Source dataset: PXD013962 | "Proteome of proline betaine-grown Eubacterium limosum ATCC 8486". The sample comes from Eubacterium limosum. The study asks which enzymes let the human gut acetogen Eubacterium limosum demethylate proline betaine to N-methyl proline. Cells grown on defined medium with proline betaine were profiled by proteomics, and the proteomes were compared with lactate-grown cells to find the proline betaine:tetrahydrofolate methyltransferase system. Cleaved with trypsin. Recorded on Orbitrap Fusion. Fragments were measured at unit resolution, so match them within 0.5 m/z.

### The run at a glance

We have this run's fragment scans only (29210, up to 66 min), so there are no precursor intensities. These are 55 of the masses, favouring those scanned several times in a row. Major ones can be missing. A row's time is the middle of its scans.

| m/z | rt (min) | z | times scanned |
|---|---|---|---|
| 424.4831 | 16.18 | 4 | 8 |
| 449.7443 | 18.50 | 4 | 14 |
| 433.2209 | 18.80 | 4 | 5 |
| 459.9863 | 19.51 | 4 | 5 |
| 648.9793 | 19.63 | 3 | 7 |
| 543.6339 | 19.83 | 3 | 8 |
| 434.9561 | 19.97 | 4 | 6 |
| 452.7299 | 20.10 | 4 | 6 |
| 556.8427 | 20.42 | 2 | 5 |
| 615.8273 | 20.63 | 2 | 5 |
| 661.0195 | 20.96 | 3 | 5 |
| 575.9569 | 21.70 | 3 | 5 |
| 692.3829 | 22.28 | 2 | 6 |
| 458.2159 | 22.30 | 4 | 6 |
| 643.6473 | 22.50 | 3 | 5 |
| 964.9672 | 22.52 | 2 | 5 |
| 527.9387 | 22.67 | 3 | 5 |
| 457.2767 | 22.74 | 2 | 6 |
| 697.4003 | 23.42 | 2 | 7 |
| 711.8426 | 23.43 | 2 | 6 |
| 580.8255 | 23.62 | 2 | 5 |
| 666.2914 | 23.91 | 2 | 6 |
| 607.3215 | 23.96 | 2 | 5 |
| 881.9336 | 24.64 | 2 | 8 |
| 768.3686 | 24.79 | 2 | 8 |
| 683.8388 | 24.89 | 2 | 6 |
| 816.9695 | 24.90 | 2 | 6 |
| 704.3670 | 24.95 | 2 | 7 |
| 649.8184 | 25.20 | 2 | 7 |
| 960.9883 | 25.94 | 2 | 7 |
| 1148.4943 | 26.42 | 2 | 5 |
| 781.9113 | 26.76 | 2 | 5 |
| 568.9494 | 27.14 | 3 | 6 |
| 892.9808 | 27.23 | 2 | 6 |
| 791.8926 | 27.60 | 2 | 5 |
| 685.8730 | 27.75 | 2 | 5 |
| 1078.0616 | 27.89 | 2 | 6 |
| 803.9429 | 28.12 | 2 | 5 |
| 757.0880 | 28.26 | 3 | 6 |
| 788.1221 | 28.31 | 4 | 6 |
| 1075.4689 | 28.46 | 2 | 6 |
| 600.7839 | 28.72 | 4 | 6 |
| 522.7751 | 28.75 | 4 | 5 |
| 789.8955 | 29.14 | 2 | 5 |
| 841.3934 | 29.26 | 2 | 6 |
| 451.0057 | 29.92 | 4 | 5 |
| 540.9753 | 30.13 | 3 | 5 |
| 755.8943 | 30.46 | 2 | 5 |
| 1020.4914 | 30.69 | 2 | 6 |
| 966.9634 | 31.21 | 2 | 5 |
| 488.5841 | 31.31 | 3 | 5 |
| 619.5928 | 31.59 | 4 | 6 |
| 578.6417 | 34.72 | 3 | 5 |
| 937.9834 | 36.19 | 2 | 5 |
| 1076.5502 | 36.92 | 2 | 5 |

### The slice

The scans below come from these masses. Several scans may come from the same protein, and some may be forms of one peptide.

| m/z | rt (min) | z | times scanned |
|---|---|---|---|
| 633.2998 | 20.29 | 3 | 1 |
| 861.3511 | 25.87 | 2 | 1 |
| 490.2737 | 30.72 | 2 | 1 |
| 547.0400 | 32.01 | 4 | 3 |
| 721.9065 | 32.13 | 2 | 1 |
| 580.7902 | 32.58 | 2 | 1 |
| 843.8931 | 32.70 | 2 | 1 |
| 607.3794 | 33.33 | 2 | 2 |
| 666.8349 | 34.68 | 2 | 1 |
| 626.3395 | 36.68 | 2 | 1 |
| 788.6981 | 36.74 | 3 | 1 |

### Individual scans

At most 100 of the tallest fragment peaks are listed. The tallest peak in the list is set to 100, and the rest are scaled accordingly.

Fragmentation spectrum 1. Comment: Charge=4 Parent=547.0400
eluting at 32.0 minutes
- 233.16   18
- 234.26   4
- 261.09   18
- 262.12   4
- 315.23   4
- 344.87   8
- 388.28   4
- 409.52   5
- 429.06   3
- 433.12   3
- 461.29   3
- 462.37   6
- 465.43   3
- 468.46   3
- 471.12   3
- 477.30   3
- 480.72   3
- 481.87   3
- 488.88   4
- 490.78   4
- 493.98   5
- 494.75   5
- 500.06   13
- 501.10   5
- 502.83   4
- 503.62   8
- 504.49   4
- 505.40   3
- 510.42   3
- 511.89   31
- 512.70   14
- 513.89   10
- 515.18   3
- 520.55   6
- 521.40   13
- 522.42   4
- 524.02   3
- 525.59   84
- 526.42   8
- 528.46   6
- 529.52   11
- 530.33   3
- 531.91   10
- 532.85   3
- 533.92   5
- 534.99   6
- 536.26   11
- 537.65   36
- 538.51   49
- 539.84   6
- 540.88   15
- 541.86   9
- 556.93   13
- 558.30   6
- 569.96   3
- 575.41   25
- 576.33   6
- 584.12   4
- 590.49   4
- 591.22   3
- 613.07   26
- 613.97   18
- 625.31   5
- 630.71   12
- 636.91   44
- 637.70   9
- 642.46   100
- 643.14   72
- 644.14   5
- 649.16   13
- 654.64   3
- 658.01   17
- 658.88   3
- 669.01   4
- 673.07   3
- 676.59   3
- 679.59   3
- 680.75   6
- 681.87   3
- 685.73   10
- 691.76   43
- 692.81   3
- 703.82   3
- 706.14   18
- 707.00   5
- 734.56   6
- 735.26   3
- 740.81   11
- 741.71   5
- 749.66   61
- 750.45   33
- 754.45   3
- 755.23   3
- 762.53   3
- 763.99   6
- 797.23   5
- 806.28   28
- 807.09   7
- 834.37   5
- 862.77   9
Ions assigned:
| m/z | ion |
|---|---|
| 556.93 | y10++ |
| 649.16 | y12++ |
| 706.14 | y13++ |
| 500.06 | y14+++ |
| 806.28 | y15++ |
| 862.77 | y16++ |
| 642.46 | y18+++ |
| 691.76 | y19+++ |
| 261.09 | b2 |
| 462.37 | b4 |
| 575.41 | b5 |
| 233.16 | a2 |
| 344.87 | y6++ or b6++ |
| 537.65 | b10++ or y15+++ |
| 749.66 | y14++ or b14++ |
| 576.33 | b5 13C |
Peptide call: IFSNILSNALTHGEGHFSIK
Certainty: 99%

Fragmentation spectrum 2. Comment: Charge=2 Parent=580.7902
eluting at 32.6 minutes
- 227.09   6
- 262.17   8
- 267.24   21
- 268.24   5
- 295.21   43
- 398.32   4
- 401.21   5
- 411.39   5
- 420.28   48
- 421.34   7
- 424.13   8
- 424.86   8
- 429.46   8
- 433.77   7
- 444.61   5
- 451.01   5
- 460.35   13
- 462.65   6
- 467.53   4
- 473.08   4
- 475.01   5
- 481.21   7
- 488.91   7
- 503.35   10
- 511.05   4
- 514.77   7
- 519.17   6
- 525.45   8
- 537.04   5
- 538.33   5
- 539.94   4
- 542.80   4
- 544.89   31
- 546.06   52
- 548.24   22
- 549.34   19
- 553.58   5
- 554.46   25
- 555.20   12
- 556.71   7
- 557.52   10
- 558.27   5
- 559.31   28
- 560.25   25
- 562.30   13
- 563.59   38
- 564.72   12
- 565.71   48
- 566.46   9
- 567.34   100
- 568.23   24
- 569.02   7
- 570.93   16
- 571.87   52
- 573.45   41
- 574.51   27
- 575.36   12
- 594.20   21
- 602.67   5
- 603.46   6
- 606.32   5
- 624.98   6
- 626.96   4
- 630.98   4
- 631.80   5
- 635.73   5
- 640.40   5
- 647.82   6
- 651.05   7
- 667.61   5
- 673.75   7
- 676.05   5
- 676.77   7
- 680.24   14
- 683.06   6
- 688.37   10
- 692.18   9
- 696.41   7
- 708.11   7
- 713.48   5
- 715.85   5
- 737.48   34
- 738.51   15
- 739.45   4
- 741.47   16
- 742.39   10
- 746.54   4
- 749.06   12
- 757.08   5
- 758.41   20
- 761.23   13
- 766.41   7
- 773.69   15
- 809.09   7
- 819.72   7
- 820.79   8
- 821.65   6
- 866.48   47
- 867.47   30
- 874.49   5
Ions assigned:
| m/z | ion |
|---|---|
| 262.17 | y2 |
| 420.28 | y4 |
| 567.34 | y5 |
| 737.48 | y7 |
| 866.48 | y8 |
| 295.21 | b2 |
| 424.13 | b3 |
| 481.21 | b4 |
| 594.20 | b5 |
| 741.47 | b6 |
| 267.24 | a2 |
| 571.87 | parent-H2O++ |
| 421.34 | y4 13C |
| 568.23 | y5 13C |
| 738.51 | y7 13C |
| 742.39 | b6 13C |
| 867.47 | y8 13C |
Peptide call: FFEGIFGTSR
Certainty: 99%

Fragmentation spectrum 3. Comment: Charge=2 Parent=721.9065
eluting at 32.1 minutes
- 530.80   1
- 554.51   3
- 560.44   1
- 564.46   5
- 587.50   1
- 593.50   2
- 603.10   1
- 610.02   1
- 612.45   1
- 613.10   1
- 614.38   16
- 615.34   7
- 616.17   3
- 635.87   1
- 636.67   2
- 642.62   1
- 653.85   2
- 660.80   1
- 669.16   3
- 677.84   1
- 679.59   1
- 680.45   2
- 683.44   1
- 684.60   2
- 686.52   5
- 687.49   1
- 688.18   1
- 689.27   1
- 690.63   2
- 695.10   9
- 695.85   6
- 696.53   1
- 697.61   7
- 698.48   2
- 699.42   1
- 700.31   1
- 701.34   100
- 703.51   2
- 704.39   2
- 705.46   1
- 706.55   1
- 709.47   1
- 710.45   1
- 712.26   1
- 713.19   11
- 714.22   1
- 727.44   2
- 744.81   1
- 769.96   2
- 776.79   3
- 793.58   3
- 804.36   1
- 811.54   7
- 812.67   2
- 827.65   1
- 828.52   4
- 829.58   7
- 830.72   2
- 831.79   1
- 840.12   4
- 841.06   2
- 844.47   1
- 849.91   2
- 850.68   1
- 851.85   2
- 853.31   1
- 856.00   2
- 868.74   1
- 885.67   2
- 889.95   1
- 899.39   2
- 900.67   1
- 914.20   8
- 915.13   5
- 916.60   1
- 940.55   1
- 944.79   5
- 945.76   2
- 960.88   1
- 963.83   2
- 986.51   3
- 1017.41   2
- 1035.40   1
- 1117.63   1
Ions assigned:
| m/z | ion |
|---|---|
| 614.38 | y5 |
| 727.44 | y6 |
| 828.52 | y7 |
| 986.51 | y9 |
| 829.58 | b8 |
| 713.19 | parent-H2O++ |
| 830.72 | b8 13C |
Peptide call: VIIMSATLPDLNR
Certainty: 99%

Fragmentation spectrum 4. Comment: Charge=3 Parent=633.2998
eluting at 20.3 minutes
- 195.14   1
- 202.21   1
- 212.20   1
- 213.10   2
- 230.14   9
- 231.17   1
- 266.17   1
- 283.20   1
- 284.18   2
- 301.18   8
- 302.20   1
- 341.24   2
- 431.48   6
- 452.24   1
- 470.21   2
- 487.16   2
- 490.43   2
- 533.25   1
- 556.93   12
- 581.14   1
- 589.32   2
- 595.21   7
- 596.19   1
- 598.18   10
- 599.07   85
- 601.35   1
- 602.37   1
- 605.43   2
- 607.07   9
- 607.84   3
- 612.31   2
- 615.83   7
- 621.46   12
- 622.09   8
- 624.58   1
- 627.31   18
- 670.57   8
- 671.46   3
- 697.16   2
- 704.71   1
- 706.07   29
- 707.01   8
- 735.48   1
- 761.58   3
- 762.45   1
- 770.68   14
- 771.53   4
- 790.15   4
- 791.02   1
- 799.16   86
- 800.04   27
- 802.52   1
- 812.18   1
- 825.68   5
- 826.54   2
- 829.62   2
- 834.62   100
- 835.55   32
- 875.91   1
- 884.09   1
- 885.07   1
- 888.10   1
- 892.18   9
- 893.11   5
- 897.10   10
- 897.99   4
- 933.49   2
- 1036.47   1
Ions assigned: nothing assigned
Peptide call: unknown

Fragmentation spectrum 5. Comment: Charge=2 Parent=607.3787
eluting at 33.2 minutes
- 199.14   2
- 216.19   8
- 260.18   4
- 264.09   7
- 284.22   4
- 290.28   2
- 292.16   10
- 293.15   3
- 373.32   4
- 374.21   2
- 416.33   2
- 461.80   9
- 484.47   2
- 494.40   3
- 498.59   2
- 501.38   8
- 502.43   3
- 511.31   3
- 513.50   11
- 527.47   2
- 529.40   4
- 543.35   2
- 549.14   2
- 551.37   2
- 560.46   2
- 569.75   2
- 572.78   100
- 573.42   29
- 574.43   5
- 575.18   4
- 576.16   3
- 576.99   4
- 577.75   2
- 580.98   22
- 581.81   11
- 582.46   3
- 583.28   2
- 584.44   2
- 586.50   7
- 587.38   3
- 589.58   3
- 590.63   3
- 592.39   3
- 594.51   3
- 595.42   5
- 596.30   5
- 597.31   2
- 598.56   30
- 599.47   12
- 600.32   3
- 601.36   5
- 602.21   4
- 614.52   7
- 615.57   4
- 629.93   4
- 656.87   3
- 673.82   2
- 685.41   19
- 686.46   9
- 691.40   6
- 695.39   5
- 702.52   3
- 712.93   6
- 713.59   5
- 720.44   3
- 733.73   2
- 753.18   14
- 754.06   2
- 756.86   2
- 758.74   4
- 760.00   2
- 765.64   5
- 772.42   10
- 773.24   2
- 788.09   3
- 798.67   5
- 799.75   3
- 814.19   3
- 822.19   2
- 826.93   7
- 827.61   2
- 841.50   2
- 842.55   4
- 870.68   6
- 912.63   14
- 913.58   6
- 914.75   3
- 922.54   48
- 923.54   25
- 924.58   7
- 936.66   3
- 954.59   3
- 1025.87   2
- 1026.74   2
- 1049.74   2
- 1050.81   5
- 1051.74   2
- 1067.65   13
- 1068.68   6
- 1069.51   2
Ions assigned:
| m/z | ion |
|---|---|
| 260.18 | y2 |
| 373.32 | y3 |
| 501.38 | y4 |
| 614.52 | y5 |
| 685.41 | y6 |
| 798.67 | y7 |
| 912.63 | y8 |
| 513.50 | y9++ |
| 416.33 | b4 |
| 529.40 | b5 |
| 713.59 | b7 |
| 841.50 | b8 |
| 954.59 | b9 |
| 1067.65 | b10 |
| 284.22 | b3-H2O |
| 511.31 | b5-H2O |
| 695.39 | b7-H2O |
| 936.66 | b9-H2O |
| 598.56 | parent-H2O++ |
| 502.43 | y4 13C |
| 615.57 | y5 13C |
| 686.46 | y6 13C |
| 799.75 | y7 13C |
| 913.58 | y8 13C |
| 1068.68 | b10 13C |
Peptide call: TSINLALQLIK
Certainty: 99%

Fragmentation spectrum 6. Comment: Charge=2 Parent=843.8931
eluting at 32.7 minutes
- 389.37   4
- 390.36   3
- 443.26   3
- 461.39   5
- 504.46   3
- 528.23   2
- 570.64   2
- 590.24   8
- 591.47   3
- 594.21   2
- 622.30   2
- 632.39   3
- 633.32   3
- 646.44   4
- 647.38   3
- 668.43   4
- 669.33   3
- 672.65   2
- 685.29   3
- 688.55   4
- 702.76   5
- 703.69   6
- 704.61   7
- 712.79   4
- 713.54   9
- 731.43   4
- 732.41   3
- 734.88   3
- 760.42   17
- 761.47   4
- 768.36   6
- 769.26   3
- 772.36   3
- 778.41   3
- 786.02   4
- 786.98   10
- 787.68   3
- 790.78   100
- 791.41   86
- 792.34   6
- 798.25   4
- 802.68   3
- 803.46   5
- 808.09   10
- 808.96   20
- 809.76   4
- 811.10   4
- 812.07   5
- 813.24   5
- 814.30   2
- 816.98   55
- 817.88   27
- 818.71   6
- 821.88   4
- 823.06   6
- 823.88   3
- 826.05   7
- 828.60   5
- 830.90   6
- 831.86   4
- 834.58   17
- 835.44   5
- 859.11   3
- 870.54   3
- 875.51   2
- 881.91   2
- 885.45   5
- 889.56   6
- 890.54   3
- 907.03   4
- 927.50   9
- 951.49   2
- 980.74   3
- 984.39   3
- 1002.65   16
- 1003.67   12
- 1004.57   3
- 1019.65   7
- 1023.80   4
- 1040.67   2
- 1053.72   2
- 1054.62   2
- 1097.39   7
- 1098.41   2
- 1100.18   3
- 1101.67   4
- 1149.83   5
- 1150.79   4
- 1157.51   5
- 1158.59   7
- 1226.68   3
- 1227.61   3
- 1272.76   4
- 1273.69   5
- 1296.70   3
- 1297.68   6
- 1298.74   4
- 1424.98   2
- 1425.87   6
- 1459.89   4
Ions assigned:
| m/z | ion |
|---|---|
| 461.39 | y4 |
| 590.24 | y5 |
| 760.42 | y7 |
| 889.56 | y8 |
| 1002.65 | y9 |
| 1101.67 | y10 |
| 685.29 | b5 |
| 927.50 | b7 |
| 1226.68 | b10 |
| 1297.68 | b11 |
| 1425.87 | b12 |
| 761.47 | y7 13C |
| 890.54 | y8 13C |
| 1003.67 | y9 13C |
| 1298.74 | b11 13C |
Peptide call: FYDC[+57.0215]VLEGLEAQSR
Certainty: 90%

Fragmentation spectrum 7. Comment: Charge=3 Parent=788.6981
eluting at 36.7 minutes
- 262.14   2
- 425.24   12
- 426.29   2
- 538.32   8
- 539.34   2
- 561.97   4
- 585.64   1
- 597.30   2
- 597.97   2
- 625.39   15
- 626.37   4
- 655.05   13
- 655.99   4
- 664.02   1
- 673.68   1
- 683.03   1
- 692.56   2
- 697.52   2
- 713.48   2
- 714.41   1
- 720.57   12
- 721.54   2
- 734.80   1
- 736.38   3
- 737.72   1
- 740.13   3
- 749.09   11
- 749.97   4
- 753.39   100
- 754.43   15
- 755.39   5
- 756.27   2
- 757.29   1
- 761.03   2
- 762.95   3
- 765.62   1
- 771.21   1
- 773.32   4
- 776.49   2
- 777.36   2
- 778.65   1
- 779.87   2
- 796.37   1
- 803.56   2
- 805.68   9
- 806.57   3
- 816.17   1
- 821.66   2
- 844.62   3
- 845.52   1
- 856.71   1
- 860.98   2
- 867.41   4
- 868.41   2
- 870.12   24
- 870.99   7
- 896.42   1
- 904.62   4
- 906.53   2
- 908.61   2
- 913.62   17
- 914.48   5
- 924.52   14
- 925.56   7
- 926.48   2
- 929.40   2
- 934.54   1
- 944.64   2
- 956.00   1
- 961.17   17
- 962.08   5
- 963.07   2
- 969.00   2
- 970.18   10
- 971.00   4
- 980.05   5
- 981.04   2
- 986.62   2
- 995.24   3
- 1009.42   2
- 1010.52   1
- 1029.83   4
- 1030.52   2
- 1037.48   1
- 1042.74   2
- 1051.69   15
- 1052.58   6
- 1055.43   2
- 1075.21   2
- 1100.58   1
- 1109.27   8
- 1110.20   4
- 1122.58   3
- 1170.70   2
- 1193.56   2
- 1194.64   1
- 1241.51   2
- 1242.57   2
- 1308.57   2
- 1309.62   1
Ions assigned: nothing assigned
Peptide call: unidentified

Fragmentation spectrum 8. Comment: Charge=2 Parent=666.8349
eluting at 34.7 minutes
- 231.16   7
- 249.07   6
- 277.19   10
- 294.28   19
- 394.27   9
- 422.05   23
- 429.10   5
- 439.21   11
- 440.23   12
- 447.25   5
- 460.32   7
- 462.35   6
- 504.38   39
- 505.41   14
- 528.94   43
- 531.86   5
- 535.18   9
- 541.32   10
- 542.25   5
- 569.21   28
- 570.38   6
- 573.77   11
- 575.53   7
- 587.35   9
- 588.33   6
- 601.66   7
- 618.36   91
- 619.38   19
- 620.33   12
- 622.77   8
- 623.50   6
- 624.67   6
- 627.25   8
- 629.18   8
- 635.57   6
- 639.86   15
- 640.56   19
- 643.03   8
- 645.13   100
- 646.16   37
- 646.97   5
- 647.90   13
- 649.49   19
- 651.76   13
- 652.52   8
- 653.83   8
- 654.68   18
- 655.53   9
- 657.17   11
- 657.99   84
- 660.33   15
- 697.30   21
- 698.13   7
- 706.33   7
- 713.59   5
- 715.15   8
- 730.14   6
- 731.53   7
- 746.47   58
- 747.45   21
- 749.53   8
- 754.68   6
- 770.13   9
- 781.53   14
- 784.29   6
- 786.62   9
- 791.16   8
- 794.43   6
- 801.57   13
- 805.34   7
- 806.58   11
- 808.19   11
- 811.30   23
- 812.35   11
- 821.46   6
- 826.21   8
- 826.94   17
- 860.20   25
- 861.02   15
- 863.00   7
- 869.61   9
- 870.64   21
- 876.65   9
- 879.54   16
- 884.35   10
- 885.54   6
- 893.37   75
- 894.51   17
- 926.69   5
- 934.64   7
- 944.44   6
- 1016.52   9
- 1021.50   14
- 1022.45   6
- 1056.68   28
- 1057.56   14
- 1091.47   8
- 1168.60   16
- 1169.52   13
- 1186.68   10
Ions assigned:
| m/z | ion |
|---|---|
| 294.28 | y2 |
| 504.38 | y4 |
| 618.36 | y5 |
| 746.47 | y6 |
| 893.37 | y7 |
| 447.25 | y7++ |
| 1056.68 | y8 |
| 528.94 | y8++ |
| 277.19 | b2 |
| 440.23 | b3 |
| 587.35 | b4 |
| 569.21 | b4-H2O |
| 697.30 | b5-H2O |
| 811.30 | b6-H2O |
| 1021.50 | b8-H2O |
| 1168.60 | b9-H2O |
| 1186.68 | b9 or y9-NH3 |
| 657.99 | parent-H2O++ |
| 505.41 | y4 13C |
| 570.38 | b4-H2O 13C |
| 619.38 | y5 13C |
| 698.13 | b5-H2O 13C |
| 747.45 | y6 13C |
| 894.51 | y7 13C |
| 1057.56 | y8 13C |
| 1169.52 | b9-H2O 13C |
Peptide call: EFYFQNPLFK
Certainty: 99%

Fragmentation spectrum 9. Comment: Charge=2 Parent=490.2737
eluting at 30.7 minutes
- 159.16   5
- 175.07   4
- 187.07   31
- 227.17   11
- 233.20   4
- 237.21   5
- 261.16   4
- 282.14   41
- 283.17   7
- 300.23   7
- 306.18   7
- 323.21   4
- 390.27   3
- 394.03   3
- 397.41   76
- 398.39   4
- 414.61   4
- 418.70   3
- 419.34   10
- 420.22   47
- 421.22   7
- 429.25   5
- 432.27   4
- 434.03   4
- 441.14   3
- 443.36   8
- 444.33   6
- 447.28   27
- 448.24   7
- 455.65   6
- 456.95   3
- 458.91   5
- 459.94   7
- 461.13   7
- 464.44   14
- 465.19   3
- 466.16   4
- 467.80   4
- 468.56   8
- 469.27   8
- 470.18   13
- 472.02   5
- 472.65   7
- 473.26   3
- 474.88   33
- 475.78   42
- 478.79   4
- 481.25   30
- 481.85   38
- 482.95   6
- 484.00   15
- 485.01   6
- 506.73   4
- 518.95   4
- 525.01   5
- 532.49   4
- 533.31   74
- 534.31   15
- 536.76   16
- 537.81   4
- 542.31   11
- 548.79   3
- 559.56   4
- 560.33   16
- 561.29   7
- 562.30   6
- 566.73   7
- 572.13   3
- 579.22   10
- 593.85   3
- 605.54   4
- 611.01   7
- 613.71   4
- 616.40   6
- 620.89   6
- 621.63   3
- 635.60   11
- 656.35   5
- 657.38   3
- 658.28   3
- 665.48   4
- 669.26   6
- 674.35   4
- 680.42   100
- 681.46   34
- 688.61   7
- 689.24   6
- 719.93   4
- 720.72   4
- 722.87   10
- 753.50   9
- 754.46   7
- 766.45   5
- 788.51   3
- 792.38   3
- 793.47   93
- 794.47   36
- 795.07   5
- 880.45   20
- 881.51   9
Ions assigned:
| m/z | ion |
|---|---|
| 175.07 | y1 |
| 306.18 | y2 |
| 420.22 | y3 |
| 533.31 | y4 |
| 680.42 | y5 |
| 793.47 | y6 |
| 397.41 | y6++ |
| 880.45 | y7 |
| 187.07 | b2 |
| 300.23 | b3 |
| 447.28 | b4 |
| 560.33 | b5 |
| 674.35 | b6 |
| 282.14 | b3-H2O |
| 429.25 | b4-H2O |
| 542.31 | b5-H2O |
| 656.35 | b6-H2O |
| 788.51 | b7-NH3 |
| 159.16 | a2 |
| 481.25 | parent-H2O++ |
| 421.22 | y3 13C |
| 448.24 | b4 13C |
| 534.31 | y4 13C |
| 561.29 | b5 13C |
| 681.46 | y5 13C |
| 794.47 | y6 13C |
| 881.51 | y7 13C |
Peptide call: VSLFLNMR
Certainty: 99%

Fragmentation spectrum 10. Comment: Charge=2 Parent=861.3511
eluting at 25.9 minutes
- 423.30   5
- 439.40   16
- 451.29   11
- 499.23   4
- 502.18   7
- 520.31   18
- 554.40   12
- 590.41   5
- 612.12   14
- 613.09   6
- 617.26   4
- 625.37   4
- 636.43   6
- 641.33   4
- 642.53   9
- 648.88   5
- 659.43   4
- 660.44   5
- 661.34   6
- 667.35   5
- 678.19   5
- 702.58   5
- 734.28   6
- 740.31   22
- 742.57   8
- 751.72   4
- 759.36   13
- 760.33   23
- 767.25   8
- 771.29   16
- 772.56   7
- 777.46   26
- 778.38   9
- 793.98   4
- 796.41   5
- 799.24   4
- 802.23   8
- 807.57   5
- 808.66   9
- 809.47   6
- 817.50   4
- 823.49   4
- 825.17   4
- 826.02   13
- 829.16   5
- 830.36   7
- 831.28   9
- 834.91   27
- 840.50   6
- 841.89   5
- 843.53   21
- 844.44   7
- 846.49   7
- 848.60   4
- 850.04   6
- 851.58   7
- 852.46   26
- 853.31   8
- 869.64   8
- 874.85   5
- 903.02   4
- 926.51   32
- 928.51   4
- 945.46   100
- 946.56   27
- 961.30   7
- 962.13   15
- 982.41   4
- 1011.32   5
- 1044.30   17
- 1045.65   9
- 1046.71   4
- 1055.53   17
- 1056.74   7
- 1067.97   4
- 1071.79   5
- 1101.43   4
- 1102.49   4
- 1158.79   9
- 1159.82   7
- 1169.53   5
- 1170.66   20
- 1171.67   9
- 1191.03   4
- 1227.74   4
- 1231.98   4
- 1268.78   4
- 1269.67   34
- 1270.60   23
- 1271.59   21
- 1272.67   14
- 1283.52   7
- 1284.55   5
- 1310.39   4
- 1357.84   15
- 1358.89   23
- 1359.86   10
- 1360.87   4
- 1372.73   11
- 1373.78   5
Ions assigned:
| m/z | ion |
|---|---|
| 439.40 | y3 |
| 554.40 | y4 |
| 740.31 | y5 |
| 869.64 | y6 |
| 926.51 | y7 |
| 1055.53 | y8 |
| 1170.66 | y9 |
| 1372.73 | y11 |
| 451.29 | b4 |
| 667.35 | b6 |
| 796.41 | b7 |
| 982.41 | b9 |
| 1283.52 | b11 |
| 423.30 | a4 |
| 1171.67 | y9 13C |
| 1284.55 | b11 13C |
| 1373.78 | y11 13C |
Peptide call: YGETTDEGEWDYTR
Certainty: 99%

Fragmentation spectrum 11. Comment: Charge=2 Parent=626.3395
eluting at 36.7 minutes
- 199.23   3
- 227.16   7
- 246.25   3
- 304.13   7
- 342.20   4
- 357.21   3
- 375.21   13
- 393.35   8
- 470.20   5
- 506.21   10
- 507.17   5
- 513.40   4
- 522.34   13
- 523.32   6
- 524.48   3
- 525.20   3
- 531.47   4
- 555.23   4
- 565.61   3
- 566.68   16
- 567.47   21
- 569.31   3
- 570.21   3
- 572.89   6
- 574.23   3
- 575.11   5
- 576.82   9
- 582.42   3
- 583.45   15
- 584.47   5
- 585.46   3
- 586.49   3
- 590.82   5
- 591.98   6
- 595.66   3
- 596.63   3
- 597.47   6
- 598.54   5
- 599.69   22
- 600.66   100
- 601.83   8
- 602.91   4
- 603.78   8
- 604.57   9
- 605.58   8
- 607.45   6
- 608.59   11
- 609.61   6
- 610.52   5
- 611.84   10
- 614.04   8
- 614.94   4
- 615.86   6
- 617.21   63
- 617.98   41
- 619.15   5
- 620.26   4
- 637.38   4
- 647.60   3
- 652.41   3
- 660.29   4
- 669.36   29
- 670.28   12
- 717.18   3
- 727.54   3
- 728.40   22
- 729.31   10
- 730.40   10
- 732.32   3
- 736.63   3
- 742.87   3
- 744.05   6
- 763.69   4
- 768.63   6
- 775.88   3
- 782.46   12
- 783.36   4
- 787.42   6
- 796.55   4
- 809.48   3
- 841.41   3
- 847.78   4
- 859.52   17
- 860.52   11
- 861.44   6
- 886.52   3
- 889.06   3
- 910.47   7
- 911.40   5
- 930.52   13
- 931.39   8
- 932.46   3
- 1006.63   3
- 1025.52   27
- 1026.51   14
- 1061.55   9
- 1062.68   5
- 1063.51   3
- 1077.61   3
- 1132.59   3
Ions assigned:
| m/z | ion |
|---|---|
| 246.25 | y2 |
| 393.35 | y3 |
| 522.34 | y4 |
| 669.36 | y5 |
| 782.46 | y6 |
| 910.47 | y7 |
| 1025.52 | y8 |
| 227.16 | b2 |
| 342.20 | b3 |
| 470.20 | b4 |
| 583.45 | b5 |
| 730.40 | b6 |
| 859.52 | b7 |
| 1006.63 | b8 |
| 1077.61 | b9 |
| 375.21 | y3-H2O |
| 841.41 | b7-H2O |
| 199.23 | a2 |
| 617.21 | parent-H2O++ |
| 523.32 | y4 13C |
| 584.47 | b5 13C |
| 670.28 | y5 13C |
| 783.36 | y6 13C |
| 860.52 | b7 13C |
| 911.40 | y7 13C |
| 1026.51 | y8 13C |
Peptide call: LLDQLFEFAR
Certainty: 99%

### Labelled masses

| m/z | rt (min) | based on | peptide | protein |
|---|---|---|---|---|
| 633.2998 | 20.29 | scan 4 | unlabelled | - |
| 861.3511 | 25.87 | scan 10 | YGETTDEGEWDYTR | CRISPR-associated helicase/endonuclease Cas3 (A0AAC9W1I1) |
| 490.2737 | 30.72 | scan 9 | VSLFLNMR | CRISPR-associated helicase/endonuclease Cas3 (A0AAC9W1I1) |
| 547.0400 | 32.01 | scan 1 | IFSNILSNALTHGEGHFSIK | histidine kinase (A0ABT5URF3) |
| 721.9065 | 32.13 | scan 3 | VIIMSATLPDLNR | CRISPR-associated helicase/endonuclease Cas3 (A0AAC9W1I1) |
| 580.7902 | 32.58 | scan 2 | FFEGIFGTSR | CRISPR-associated helicase/endonuclease Cas3 (A0AAC9W1I1) |
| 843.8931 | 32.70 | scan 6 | FYDC[+57.0215]VLEGLEAQSR | CRISPR-associated helicase/endonuclease Cas3 (A0AAC9W1I1) |
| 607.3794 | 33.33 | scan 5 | TSINLALQLIK | CRISPR-associated helicase/endonuclease Cas3 (A0AAC9W1I1) |
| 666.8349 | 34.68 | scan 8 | EFYFQNPLFK | CRISPR-associated helicase/endonuclease Cas3 (A0AAC9W1I1) |
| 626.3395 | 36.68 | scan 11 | LLDQLFEFAR | histidine kinase (A0ABT5URF3) |
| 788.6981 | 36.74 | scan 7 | unlabelled | - |

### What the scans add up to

- Scans 1 and 11: 2 peptides of histidine kinase (PTZ04_07470, A0ABT5URF3). These scans cover residues 138-147 and 205-224 of its 303 residues.
- Scans 2, 3, 5, 6, 8, 9 and 10: 7 peptides of CRISPR-associated helicase/endonuclease Cas3 (B2M23_03900, A0AAC9W1I1). These scans cover residues 332-342, 391-404, 432-441, 486-498, 514-523, 708-721 and 758-765 of its 861 residues.